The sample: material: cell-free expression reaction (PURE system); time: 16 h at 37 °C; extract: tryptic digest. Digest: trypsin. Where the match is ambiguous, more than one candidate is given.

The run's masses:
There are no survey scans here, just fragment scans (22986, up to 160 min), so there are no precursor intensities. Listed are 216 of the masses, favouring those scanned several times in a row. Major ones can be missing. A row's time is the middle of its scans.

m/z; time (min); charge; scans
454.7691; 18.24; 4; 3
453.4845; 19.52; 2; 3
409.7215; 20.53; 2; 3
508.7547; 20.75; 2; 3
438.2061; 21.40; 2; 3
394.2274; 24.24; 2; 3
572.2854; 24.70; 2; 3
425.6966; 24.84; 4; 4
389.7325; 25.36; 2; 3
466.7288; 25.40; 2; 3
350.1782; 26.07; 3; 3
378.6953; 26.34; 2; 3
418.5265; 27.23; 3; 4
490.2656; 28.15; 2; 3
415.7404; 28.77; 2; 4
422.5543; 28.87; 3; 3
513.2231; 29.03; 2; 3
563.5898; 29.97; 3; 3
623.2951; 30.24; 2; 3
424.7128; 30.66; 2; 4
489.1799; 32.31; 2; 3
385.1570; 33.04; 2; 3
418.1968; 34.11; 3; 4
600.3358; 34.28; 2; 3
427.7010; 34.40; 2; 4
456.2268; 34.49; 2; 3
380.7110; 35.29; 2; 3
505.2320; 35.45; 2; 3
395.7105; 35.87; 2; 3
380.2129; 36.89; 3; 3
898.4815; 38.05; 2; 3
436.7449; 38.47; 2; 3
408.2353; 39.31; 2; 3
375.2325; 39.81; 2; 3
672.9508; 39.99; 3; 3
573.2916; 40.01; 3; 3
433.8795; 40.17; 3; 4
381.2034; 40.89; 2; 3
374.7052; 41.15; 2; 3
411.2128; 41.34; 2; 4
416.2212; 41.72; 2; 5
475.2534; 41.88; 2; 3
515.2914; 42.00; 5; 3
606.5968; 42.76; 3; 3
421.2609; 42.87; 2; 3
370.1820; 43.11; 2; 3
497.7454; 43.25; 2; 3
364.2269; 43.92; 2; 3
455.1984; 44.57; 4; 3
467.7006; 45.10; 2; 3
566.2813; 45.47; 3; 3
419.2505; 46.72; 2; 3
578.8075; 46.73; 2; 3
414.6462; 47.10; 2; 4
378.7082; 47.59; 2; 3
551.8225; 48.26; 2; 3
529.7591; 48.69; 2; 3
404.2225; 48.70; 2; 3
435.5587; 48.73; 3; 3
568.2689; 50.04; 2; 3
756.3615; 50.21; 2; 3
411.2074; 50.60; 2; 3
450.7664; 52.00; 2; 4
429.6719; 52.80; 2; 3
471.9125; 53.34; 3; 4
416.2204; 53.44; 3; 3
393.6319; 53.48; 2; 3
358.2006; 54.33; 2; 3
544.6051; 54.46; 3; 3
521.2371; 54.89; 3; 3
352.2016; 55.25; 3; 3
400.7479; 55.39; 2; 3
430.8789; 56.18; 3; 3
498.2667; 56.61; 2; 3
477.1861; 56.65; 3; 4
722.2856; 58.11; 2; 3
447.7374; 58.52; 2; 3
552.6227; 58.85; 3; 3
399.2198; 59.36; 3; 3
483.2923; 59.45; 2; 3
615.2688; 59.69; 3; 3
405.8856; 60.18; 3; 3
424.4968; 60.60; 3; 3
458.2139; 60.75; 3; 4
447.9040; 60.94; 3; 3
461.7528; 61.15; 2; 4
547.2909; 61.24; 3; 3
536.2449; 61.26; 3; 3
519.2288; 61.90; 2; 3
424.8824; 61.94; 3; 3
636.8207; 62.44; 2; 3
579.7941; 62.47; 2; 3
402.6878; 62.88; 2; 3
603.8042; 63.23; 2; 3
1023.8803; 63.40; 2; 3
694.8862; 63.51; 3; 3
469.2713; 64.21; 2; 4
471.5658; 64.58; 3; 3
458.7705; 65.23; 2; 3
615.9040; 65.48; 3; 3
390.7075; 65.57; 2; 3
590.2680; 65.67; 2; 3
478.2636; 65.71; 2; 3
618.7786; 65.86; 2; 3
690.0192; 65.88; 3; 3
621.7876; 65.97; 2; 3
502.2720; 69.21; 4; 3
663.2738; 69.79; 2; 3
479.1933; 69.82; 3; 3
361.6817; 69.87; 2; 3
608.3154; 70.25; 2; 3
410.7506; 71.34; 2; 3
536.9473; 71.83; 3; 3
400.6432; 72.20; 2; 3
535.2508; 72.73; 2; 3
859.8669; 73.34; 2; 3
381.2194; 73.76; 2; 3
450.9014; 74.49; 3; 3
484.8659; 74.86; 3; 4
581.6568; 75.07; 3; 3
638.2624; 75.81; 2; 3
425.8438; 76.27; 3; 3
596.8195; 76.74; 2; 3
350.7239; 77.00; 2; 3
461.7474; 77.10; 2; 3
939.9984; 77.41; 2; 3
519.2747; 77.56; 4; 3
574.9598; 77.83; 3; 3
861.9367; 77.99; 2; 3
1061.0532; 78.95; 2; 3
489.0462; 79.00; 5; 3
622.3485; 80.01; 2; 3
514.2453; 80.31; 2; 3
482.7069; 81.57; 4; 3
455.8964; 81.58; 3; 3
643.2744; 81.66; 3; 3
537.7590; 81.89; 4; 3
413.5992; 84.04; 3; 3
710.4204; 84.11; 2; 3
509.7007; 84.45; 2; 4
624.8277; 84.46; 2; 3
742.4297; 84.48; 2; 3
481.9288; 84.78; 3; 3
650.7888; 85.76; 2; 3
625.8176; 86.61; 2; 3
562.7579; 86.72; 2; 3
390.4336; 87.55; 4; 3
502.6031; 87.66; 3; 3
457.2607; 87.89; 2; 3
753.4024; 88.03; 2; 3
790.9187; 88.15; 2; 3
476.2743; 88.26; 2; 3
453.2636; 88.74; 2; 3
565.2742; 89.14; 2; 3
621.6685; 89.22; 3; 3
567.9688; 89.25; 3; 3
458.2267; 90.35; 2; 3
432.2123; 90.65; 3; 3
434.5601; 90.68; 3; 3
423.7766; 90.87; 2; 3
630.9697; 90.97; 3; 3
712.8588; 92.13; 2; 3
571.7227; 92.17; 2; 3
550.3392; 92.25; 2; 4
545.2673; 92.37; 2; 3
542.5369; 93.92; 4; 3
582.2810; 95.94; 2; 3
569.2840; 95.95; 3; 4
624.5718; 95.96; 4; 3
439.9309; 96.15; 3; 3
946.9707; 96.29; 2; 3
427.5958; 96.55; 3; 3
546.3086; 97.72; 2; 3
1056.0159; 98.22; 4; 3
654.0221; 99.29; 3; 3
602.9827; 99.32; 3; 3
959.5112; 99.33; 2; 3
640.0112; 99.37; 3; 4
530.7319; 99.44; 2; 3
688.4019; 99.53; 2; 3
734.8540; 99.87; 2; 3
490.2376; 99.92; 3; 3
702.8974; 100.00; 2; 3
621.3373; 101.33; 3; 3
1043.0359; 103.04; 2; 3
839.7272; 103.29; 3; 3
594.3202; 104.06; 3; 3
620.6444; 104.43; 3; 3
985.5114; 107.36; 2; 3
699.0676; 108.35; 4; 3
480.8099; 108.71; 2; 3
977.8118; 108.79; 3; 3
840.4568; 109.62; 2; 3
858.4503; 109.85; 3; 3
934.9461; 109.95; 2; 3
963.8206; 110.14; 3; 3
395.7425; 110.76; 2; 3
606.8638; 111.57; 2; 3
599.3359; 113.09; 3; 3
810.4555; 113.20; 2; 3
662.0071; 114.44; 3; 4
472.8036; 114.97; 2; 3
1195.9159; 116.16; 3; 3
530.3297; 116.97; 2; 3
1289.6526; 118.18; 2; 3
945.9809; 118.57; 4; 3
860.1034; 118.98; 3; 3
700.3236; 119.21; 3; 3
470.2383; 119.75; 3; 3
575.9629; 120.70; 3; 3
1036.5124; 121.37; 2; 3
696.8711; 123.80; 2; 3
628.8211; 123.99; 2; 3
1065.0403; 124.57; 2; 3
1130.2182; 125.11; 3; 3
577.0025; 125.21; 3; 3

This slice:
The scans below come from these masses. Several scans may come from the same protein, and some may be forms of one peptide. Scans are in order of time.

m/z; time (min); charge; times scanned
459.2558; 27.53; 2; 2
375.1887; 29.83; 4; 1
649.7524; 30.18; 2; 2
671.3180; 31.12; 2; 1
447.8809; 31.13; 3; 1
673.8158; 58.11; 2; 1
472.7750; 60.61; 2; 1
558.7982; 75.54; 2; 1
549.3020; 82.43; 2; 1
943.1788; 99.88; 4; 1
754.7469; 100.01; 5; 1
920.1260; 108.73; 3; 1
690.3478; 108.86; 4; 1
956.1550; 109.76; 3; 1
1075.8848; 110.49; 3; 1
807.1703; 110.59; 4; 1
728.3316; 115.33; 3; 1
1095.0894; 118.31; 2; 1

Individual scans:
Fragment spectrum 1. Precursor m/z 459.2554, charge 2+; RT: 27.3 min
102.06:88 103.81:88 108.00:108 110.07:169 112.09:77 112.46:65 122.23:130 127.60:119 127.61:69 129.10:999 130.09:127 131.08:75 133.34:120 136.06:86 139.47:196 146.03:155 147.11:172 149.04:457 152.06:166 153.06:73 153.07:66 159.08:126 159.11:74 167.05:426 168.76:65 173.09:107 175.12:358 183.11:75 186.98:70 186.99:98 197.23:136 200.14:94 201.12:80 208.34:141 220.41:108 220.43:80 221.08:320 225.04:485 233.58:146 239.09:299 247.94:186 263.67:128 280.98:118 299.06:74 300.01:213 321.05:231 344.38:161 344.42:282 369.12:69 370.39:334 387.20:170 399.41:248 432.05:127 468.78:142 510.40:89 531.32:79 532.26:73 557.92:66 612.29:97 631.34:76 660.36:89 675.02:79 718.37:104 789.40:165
What it could be:
  KASVEIDR (90%)
Protein: Large ribosomal subunit protein bL20 (rplT, P0A7L5, Escherichia coli)
What each peak is:
  102.06 immonium E
  112.09 immonium R-17
  175.12 y1
  183.11 b2-17
  200.14 b2
  532.26 y4
  631.34 y5
  718.37 y6
  789.40 y7

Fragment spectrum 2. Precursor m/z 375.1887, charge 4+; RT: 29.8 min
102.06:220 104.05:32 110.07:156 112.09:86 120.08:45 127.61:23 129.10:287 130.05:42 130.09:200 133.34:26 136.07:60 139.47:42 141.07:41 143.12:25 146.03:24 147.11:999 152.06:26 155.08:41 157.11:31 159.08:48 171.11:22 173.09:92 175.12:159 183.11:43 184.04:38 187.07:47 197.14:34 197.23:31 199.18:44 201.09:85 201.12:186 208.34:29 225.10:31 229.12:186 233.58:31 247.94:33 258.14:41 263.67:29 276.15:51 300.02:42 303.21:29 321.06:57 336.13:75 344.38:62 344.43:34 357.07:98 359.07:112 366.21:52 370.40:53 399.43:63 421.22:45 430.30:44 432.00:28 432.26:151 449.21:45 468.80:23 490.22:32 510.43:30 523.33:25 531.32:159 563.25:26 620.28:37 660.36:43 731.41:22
What it could be:
  ESHLNGEAEVEKR (99%)
Protein: Cell division protein FtsA (ftsA, P0ABH2, Escherichia coli)
What each peak is:
  102.06 a1
  110.07 immonium H
  112.09 immonium R-17
  157.11 y1-18
  175.12 y1
  303.21 y2
  336.13 b3-18
  366.21 y6(2+)
  432.26 y3
  449.21 b4-18
  531.32 y4
  563.25 b5-18
  620.28 b6-18
  660.36 y5
  731.41 y6

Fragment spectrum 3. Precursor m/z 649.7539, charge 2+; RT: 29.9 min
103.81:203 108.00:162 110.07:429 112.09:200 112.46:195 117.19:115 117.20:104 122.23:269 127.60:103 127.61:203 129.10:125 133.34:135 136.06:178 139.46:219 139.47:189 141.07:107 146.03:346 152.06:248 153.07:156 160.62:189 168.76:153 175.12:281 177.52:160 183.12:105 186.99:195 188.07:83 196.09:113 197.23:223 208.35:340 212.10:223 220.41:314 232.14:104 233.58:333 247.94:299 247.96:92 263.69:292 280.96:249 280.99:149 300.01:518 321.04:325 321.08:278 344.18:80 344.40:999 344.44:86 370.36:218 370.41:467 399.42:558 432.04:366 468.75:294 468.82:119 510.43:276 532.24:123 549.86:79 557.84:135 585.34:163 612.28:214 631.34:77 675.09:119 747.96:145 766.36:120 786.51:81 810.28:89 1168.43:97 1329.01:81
What it could be: none found

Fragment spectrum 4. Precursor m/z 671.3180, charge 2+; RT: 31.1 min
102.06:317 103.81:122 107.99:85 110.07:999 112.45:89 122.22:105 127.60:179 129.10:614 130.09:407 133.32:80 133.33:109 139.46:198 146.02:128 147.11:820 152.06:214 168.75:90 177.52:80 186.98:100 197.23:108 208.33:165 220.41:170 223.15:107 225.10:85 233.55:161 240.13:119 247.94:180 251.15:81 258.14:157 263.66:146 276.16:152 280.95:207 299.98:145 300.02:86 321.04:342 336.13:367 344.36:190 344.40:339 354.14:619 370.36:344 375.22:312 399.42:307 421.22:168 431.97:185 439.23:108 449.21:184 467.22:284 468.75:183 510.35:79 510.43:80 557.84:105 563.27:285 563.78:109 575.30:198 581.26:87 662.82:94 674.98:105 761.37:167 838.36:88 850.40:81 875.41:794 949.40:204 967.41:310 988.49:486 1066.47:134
Compared with scan 2, the neutral mass is about 156.10 Da lighter. Moved by the same mass: scan 2's y2 to 147.11 (y1 here), y3 to 276.16 (y2 here), y4 to 375.22 (y3 here), y6 to 575.30 (y5 here).
What it could be:
  ESHLNGEAEVEK (99%)
Protein: Cell division protein FtsA (ftsA, P0ABH2, Escherichia coli)
What each peak is:
  102.06 a1
  110.07 immonium H
  129.10 y1-18
  130.09 y1-17
  147.11 y1
  223.15 int. HL-28
  225.10 int. SH
  251.15 int. HL
  258.14 y2-18
  276.16 y2
  336.13 b3-18
  354.14 b3
  375.22 y3
  439.23 a4
  449.21 b4-18
  467.22 b4
  575.30 y5
  581.26 b5
  761.37 y7
  838.36 b8
  875.41 y8
  949.40 b9-18
  967.41 b9
  988.49 y9
  1066.47 b10

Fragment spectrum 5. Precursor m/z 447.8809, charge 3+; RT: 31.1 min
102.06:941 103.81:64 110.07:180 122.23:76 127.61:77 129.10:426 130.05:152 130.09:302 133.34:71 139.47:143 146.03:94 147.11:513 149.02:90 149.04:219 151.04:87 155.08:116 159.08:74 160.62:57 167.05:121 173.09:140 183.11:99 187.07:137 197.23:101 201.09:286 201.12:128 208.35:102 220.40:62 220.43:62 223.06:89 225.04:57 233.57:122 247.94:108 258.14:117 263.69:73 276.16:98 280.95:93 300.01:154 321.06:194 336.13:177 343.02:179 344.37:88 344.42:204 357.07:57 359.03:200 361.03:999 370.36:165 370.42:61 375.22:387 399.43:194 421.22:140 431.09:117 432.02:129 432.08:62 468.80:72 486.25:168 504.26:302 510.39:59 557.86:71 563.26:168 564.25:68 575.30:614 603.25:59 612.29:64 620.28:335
Same neutral mass as scan 4, in a different charge state and at about the same time. The peaks in common include scan 4's y1, y2, y3 and y5.
What it could be:
  ESHLNGEAEVEK (90%)
Protein: Cell division protein FtsA (ftsA, P0ABH2, Escherichia coli)
What each peak is:
  102.06 a1
  110.07 immonium H
  129.10 y1-18
  130.09 y1-17
  147.11 y1
  258.14 y2-18
  276.16 y2
  336.13 b3-18
  375.22 y3
  486.25 y4-18
  504.26 y4
  563.26 b5-18
  575.30 y5
  620.28 b6-18

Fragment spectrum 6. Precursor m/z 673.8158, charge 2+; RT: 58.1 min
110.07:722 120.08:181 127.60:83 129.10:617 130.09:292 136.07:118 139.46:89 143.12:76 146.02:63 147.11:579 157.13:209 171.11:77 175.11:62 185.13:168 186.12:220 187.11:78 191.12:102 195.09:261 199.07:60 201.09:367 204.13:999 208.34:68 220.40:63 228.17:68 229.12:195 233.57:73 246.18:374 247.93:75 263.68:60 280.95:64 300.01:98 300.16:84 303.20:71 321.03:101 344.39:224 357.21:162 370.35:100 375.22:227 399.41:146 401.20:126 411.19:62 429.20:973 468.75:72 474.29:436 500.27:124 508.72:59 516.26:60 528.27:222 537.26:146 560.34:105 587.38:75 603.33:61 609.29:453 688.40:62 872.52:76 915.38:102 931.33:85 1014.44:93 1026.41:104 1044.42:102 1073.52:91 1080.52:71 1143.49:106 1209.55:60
What it could be:
  HGC(+305.07)ALGSIVGK (90%)
Protein: Cell division protein FtsA (ftsA, P0ABH2, Escherichia coli)
What each peak is:
  110.07 immonium H
  129.10 y1-18
  130.09 y1-17
  147.11 y1
  186.12 y2-18
  187.11 y2-17
  195.09 b2
  204.13 y2
  303.20 y3
  357.21 int. GSIV
  560.34 y6
  931.33 b7
  1026.41 b8-18
  1044.42 b8
  1143.49 b9
  1209.55 y10

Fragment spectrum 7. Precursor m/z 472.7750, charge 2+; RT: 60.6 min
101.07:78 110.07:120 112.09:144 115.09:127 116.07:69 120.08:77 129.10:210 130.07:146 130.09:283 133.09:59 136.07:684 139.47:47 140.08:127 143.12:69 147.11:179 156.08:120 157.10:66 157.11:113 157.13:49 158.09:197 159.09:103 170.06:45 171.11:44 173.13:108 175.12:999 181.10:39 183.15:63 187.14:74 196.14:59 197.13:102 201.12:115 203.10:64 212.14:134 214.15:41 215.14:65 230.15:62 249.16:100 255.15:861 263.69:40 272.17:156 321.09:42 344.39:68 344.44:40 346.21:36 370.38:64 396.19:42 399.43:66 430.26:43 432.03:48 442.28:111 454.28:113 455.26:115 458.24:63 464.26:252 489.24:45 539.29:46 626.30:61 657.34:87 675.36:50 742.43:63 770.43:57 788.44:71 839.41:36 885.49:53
What it could be:
  RLNSWLR (95%)
Protein: Cell division protein FtsA (ftsA, P0ABH2, Escherichia coli)
What each peak is:
  112.09 immonium R-17
  157.11 y1-18
  158.09 y1-17
  159.09 immonium W
  175.12 y1
  464.26 parent-17(2+)
  657.34 b5
  675.36 y5
  742.43 a6
  770.43 b6
  788.44 y6

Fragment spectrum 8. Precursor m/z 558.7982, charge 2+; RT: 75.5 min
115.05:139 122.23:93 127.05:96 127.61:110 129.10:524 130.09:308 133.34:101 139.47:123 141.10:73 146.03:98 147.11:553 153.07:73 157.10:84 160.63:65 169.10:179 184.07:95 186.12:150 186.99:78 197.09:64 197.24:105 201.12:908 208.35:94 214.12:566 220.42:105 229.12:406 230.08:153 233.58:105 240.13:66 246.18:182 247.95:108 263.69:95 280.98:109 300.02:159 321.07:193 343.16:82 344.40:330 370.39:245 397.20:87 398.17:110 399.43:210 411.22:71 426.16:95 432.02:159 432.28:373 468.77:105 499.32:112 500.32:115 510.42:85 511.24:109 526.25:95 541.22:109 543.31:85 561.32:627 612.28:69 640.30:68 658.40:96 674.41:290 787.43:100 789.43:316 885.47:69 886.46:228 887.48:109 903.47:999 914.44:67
What it could be:
  GGVNDLESVVK (99%)
Protein: Cell division protein FtsA (ftsA, P0ABH2, Escherichia coli)
What each peak is:
  115.05 b2
  129.10 y1-18
  130.09 y1-17
  147.11 y1
  157.10 int. GV
  186.12 a3
  201.12 int. DL-28
  214.12 b3
  229.12 int. DL
  230.08 int. ND
  246.18 y2
  343.16 int. NDL
  426.16 b5-17
  432.28 y4
  543.31 y5-18
  561.32 y5
  674.41 y6
  789.43 y7
  885.47 y8-18
  886.46 y8-17
  903.47 y8

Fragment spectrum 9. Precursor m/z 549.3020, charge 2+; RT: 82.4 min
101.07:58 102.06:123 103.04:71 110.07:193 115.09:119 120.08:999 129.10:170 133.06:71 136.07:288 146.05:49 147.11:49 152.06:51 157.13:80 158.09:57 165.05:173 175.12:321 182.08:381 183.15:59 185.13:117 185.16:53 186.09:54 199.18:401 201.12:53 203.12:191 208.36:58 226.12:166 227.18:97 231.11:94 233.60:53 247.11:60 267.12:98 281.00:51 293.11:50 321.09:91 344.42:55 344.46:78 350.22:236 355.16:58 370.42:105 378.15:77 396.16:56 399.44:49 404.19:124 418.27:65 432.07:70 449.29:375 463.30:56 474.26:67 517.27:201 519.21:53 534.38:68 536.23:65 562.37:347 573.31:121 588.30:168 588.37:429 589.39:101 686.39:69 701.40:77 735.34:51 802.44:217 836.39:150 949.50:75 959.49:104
What it could be:
  VLHVIPQEY (98%)
Protein: Cell division protein FtsA (ftsA, P0ABH2, Escherichia coli)
What each peak is:
  101.07 immonium Q
  102.06 immonium E
  110.07 immonium H
  136.07 immonium Y
  182.08 y1
  185.16 a2
  293.11 y2-18
  350.22 b3
  355.16 int. PQE
  449.29 b4
  463.30 int. LHVI
  519.21 y4-17
  534.38 a5
  536.23 y4
  562.37 b5

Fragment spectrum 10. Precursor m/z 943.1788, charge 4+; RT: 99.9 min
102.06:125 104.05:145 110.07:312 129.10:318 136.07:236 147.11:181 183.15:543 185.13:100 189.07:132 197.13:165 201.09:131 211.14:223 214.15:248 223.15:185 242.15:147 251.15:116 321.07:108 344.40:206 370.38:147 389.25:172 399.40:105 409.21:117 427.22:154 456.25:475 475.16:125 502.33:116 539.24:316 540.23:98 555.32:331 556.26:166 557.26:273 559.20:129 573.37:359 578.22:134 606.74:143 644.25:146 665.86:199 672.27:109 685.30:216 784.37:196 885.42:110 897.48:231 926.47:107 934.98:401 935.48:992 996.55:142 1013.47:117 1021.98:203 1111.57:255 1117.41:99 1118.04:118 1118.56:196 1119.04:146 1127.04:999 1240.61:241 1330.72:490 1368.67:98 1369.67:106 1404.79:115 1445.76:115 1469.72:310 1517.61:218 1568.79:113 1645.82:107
What it could be:
  HISC(+305.07)QNEIGMVPISEEEVTQEDVENVVHTAK (85%)
Protein: Cell division protein FtsA (ftsA, P0ABH2, Escherichia coli)
What each peak is:
  102.06 immonium E
  104.05 immonium M
  110.07 immonium H
  129.10 y1-18
  147.11 y1
  223.15 a2
  251.15 b2
  427.22 int. PISE
  456.25 y4
  475.16 int. SEEE
  555.32 y5
  556.26 int. PISEE
  559.20 b7(2+)
  606.74 b8-18(2+)
  644.25 b9(2+)
  685.30 int. PISEEE
  897.48 y8
  996.55 y9
  1013.47 y18-17(2+)
  1021.98 y18(2+)
  1111.57 y10
  1117.41 b7
  1118.04 y20-18(2+)
  1127.04 y20(2+)
  1240.61 y11
  1368.67 y12
  1369.67 y12 iso1
  1469.72 y13
  1517.61 b11
  1568.79 y14

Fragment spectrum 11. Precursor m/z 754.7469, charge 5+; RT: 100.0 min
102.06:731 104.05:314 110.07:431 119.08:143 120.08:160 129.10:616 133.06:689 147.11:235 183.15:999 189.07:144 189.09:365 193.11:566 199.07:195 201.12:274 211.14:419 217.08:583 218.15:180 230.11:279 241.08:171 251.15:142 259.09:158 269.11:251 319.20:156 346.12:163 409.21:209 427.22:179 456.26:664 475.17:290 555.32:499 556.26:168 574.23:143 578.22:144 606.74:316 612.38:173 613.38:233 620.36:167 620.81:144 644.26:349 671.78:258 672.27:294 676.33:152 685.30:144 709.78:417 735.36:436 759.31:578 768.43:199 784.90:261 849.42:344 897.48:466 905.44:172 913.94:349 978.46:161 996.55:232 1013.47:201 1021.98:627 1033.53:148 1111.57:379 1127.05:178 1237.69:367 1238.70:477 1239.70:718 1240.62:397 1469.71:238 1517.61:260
Same neutral mass as scan 10, at another charge and at about the same time. The peaks in common include scan 10's y5, y8, y9, y10, y11, y13, y18(2+) and y20(2+).
What it could be:
  HISC(+305.07)QNEIGMVPISEEEVTQEDVENVVHTAK (80%)
Protein: Cell division protein FtsA (ftsA, P0ABH2, Escherichia coli), if the peptide is right
What each peak is:
  102.06 immonium E
  104.05 immonium M
  110.07 immonium H
  129.10 y1-18
  147.11 y1
  183.15 int. PI-28
  189.07 int. GM
  189.09 int. SE-28
  199.07 int. SE-18
  201.12 y2-17
  211.14 int. PI
  217.08 int. SE
  218.15 y2
  230.11 int. TQ
  241.08 int. EE-18
  251.15 b2
  259.09 int. EE
  319.20 y3
  346.12 int. SEE
  456.26 y4
  475.17 int. SEEE
  555.32 y5
  556.26 int. PISEE
  606.74 b8-18(2+)
  620.81 y11(2+)
  644.26 b9(2+)
  676.33 y12-17(2+)
  685.30 int. PISEEE
  709.78 b10(2+)
  735.36 y13(2+)
  759.31 b11(2+)
  768.43 y7
  784.90 y14(2+)
  849.42 y15(2+)
  897.48 y8
  913.94 y16(2+)
  978.46 y17(2+)
  996.55 y9
  1013.47 y18-17(2+)
  1021.98 y18(2+)
  1111.57 y10
  1127.05 y20(2+)
  1240.62 y11
  1469.71 y13
  1517.61 b11

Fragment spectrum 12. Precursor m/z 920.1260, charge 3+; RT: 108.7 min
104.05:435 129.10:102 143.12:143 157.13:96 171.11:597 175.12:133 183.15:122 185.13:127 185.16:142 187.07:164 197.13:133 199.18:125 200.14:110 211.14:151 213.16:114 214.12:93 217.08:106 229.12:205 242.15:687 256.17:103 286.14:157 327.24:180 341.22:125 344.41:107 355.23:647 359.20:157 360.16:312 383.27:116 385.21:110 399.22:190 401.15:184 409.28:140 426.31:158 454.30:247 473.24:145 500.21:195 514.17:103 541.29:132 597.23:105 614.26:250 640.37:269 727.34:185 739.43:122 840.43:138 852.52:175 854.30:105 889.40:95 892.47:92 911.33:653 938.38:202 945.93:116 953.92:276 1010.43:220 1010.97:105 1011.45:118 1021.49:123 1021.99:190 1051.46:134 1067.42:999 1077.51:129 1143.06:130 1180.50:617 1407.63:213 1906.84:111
What it could be:
  VAALVGEVLPDGMVNIIGVGSC(+305.07)PSR (90%)
Protein: Cell division protein FtsA (ftsA, P0ABH2, Escherichia coli)
What each peak is:
  104.05 immonium M
  143.12 a2
  157.13 int. AL-28
  171.11 b2
  175.12 y1
  183.15 int. LP-28
  185.13 int. AL
  185.16 int. LV-28
  187.07 int. GE
  211.14 int. LP
  213.16 int. LV
  214.12 int. VN
  229.12 int. EV
  242.15 b3
  256.17 int. AAL
  286.14 int. VGE
  327.24 a4
  341.22 int. NII
  355.23 b4
  359.20 y3
  383.27 int. IIGV
  385.21 int. VGEV
  399.22 int. LVGE
  401.15 int. PDGM
  426.31 a5
  454.30 b5
  500.21 int. PDGMV
  614.26 int. PDGMVN
  640.37 b7
  739.43 b8
  852.52 b9
  854.30 y5
  911.33 y6
  953.92 y16(2+)
  1067.42 y8
  1180.50 y9
  1407.63 y11
  1906.84 y16

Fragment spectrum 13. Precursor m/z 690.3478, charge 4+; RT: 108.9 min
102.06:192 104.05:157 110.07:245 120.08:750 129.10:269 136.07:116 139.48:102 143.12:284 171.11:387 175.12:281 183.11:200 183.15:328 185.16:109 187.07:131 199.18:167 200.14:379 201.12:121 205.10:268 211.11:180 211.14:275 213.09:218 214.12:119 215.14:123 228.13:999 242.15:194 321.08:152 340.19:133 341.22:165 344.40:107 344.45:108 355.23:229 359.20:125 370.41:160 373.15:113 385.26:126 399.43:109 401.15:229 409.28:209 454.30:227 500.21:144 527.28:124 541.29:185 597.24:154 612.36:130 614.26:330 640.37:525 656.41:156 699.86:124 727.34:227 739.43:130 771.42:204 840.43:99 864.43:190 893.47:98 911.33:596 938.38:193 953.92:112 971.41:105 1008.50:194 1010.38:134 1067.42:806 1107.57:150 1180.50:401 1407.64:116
Same neutral mass as scan 12, in a different charge state and at about the same time. Recurring here: scan 12's b8, y1, y3, y6, y8, y9, y11 and y16(2+).
What it could be:
  VAALVGEVLPDGMVNIIGVGSC(+305.07)PSR (85%)
Protein: Cell division protein FtsA (ftsA, P0ABH2, Escherichia coli)
What each peak is:
  102.06 immonium E
  104.05 immonium M
  143.12 a2
  171.11 b2
  175.12 y1
  214.12 int. GVG
  242.15 b3
  341.22 int. NII
  355.23 b4
  359.20 y3
  401.15 int. PDGM
  454.30 b5
  500.21 int. PDGMV
  614.26 int. PDGMVN
  640.37 b7
  739.43 b8
  911.33 y6
  953.92 y16(2+)
  1067.42 y8
  1180.50 y9
  1407.64 y11

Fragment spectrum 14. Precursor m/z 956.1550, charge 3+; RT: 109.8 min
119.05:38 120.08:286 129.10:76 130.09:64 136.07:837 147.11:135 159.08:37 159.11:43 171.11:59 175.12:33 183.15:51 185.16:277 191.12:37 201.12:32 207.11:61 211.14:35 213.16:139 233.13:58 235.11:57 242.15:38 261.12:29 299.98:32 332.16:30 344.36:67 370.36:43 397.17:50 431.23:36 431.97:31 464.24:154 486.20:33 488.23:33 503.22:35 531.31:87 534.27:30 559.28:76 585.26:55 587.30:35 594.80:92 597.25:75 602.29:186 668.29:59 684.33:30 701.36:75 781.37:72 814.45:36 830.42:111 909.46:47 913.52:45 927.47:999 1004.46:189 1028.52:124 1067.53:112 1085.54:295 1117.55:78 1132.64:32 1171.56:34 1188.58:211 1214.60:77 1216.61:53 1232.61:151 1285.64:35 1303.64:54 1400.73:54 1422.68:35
What it could be:
  VIPYAGNVVTSDIAYAFGTPPSDAEAIK (90%)
Protein: Cell division protein FtsA (ftsA, P0ABH2, Escherichia coli)
What each peak is:
  120.08 immonium F
  129.10 y1-18
  130.09 y1-17
  136.07 immonium Y
  147.11 y1
  159.08 int. GT
  183.15 int. IP-28
  185.16 a2
  201.12 int. VT
  207.11 int. YA-28
  211.14 int. IP
  213.16 b2
  233.13 int. PY-28
  235.11 int. YA
  261.12 int. PY
  332.16 int. PYA
  464.24 y9(2+)
  503.22 int. PYAGN
  531.31 y5
  534.27 y11-18(2+)
  597.25 int. PPSDAE
  602.29 int. PYAGNV
  814.45 b8
  830.42 y8
  909.46 y9-18
  927.47 y9
  1028.52 y10
  1067.53 y11-18
  1085.54 y11
  1188.58 y24-18(2+)
  1214.60 y12-18
  1216.61 b12
  1232.61 y12
  1285.64 y13-18
  1303.64 y13
  1400.73 b14

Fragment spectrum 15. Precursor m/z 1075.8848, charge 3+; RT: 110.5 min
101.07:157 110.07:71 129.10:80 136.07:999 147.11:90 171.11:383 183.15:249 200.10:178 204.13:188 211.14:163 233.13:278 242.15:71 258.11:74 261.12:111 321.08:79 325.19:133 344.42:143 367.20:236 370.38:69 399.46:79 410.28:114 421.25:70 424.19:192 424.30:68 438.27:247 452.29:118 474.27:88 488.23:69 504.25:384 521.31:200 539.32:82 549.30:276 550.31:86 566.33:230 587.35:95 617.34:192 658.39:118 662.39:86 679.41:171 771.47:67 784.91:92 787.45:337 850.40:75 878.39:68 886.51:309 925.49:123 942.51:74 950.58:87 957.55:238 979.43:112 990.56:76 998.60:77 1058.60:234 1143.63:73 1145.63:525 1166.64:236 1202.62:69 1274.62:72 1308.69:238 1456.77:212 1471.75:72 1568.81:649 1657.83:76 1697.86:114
What it could be:
  IGAPLNITGLTDYAQEPYYSTAVGLLHYGK (99%)
Protein: Cell division protein FtsA (ftsA, P0ABH2, Escherichia coli)
What each peak is:
  101.07 immonium Q
  110.07 immonium H
  129.10 y1-18
  136.07 immonium Y
  147.11 y1
  171.11 b2
  183.15 int. PL-28
  200.10 int. AQ
  204.13 y2
  211.14 int. PL
  233.13 int. PY-28
  242.15 b3
  258.11 int. QE
  261.12 int. PY
  325.19 int. PLN
  367.20 y3
  424.19 int. PYY
  438.27 int. PLNI
  452.29 b5
  504.25 y4
  539.32 int. PLNIT
  549.30 b6-17
  566.33 b6
  617.34 y5
  662.39 b7-17
  679.41 b7
  784.91 y14(2+)
  787.45 y7
  886.51 y8
  950.58 b10
  957.55 y9
  1058.60 y10
  1145.63 y11
  1166.64 b12
  1308.69 y12
  1471.75 y13
  1568.81 y14
  1657.83 b16
  1697.86 y15

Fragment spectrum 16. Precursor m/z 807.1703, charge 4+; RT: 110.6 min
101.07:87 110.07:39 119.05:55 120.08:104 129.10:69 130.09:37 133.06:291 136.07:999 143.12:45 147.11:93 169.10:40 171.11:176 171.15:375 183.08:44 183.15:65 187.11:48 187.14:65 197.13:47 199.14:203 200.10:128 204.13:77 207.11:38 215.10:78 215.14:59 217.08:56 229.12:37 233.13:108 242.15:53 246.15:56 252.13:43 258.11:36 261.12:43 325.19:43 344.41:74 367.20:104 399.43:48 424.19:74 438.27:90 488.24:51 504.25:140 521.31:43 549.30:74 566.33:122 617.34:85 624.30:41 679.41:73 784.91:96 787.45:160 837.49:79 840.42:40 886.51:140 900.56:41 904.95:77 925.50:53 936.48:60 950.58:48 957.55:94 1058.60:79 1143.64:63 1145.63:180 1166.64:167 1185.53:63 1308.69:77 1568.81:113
The same neutral mass as scan 15, at another charge and at about the same time. The peaks in common include that scan's y7, y8, y9, y10, y11, y12, y14 and y14(2+).
What it could be:
  IGAPLNITGLTDYAQEPYYSTAVGLLHYGK (99%)
Protein: Cell division protein FtsA (ftsA, P0ABH2, Escherichia coli)
What each peak is:
  101.07 immonium Q
  110.07 immonium H
  129.10 y1-18
  130.09 y1-17
  136.07 immonium Y
  143.12 a2
  147.11 y1
  169.10 int. AP
  171.11 b2
  187.11 y2-17
  187.14 int. IT-28
  197.13 int. IT-18
  200.10 int. AQ
  204.13 y2
  215.14 int. IT
  217.08 int. TD
  233.13 int. PY-28
  242.15 b3
  258.11 int. QE
  261.12 int. PY
  325.19 int. PLN
  367.20 y3
  424.19 int. PYY
  438.27 int. PLNI
  504.25 y4
  549.30 b6-17
  566.33 b6
  617.34 y5
  679.41 b7
  784.91 y14(2+)
  787.45 y7
  840.42 y15-18(2+)
  886.51 y8
  904.95 y16-17(2+)
  957.55 y9
  1058.60 y10
  1145.63 y11
  1166.64 b12
  1308.69 y12
  1568.81 y14

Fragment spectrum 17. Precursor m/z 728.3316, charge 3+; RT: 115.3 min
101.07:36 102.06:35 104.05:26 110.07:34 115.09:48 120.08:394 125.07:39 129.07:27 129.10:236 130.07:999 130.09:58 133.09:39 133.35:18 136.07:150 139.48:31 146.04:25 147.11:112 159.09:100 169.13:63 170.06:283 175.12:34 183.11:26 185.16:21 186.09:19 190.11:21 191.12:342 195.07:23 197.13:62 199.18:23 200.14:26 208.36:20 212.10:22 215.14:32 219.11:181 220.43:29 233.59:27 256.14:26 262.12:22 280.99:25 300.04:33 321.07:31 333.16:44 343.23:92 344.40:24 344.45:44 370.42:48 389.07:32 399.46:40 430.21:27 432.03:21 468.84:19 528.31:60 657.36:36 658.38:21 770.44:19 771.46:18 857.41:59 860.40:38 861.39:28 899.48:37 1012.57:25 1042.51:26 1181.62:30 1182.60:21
What it could be: unidentified

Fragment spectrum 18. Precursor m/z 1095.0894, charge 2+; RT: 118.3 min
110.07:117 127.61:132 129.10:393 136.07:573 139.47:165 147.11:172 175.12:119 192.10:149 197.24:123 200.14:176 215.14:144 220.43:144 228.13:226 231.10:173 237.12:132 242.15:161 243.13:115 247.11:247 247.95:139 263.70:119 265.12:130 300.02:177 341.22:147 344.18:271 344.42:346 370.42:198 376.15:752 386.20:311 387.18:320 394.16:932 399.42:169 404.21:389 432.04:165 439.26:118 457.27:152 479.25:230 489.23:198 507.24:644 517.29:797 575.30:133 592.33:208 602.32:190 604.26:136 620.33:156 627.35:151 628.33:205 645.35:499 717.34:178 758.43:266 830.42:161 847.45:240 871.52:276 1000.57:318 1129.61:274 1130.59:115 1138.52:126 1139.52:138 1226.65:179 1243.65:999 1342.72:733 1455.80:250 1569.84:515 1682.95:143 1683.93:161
What it could be:
  YTELLNLVNEEILQLQEK (99%)
Protein: Cell division protein FtsA (ftsA, P0ABH2, Escherichia coli)
What each peak is:
  129.10 y1-18
  136.07 immonium Y
  147.11 y1
  200.14 int. LN-28
  215.14 int. EL-28
  228.13 int. LN
  231.10 int. TE
  237.12 a2
  242.15 int. LQ
  243.13 int. EL
  247.11 b2-18
  265.12 b2
  341.22 int. LLN
  344.18 int. TEL
  376.15 b3-18
  386.20 y3-18
  387.18 y3-17
  394.16 b3
  404.21 y3
  457.27 int. TELL
  479.25 a4
  489.23 b4-18
  507.24 b4
  517.29 y4
  592.33 a5
  602.32 b5-18
  620.33 b5
  627.35 y5-18
  628.33 y5-17
  645.35 y5
  717.34 b6-17
  758.43 y6
  830.42 b7-17
  847.45 b7
  871.52 y7
  1000.57 y8
  1129.61 y9
  1243.65 y10
  1342.72 y11
  1455.80 y12
  1569.84 y13

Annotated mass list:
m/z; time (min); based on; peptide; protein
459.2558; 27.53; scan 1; KASVEIDR; rplT
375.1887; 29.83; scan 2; ESHLNGEAEVEKR; ftsA
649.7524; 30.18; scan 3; not assigned; -
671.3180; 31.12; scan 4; ESHLNGEAEVEK; ftsA
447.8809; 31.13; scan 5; ESHLNGEAEVEK; ftsA
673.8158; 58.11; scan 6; HGC(+305.07)ALGSIVGK; ftsA
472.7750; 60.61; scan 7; RLNSWLR; ftsA
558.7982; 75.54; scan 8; GGVNDLESVVK; ftsA
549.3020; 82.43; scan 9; VLHVIPQEY; ftsA
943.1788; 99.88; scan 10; HISC(+305.07)QNEIGMVPISEEEVTQEDVENVVHTAK; ftsA
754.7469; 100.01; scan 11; HISC(+305.07)QNEIGMVPISEEEVTQEDVENVVHTAK (uncertain); ftsA, if the peptide is right
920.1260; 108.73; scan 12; VAALVGEVLPDGMVNIIGVGSC(+305.07)PSR; ftsA
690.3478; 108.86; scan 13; VAALVGEVLPDGMVNIIGVGSC(+305.07)PSR; ftsA
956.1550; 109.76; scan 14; VIPYAGNVVTSDIAYAFGTPPSDAEAIK; ftsA
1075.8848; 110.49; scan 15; IGAPLNITGLTDYAQEPYYSTAVGLLHYGK; ftsA
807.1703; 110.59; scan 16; IGAPLNITGLTDYAQEPYYSTAVGLLHYGK; ftsA
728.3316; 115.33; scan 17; not assigned; -
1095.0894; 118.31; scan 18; YTELLNLVNEEILQLQEK; ftsA

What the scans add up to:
- Scans 2, 4, 5, 6, 7, 8, 9, 10, 12, 13, 14, 15, 16 and 18: 11 peptides of Cell division protein FtsA (ftsA, P0ABH2, Escherichia coli). These scans cover residues 20-44, 49-59, 87-117, 127-135, 231-258, 261-271, 301-318, 358-400 and 411-417 of its 420 residues. Scan 11 may belong here too.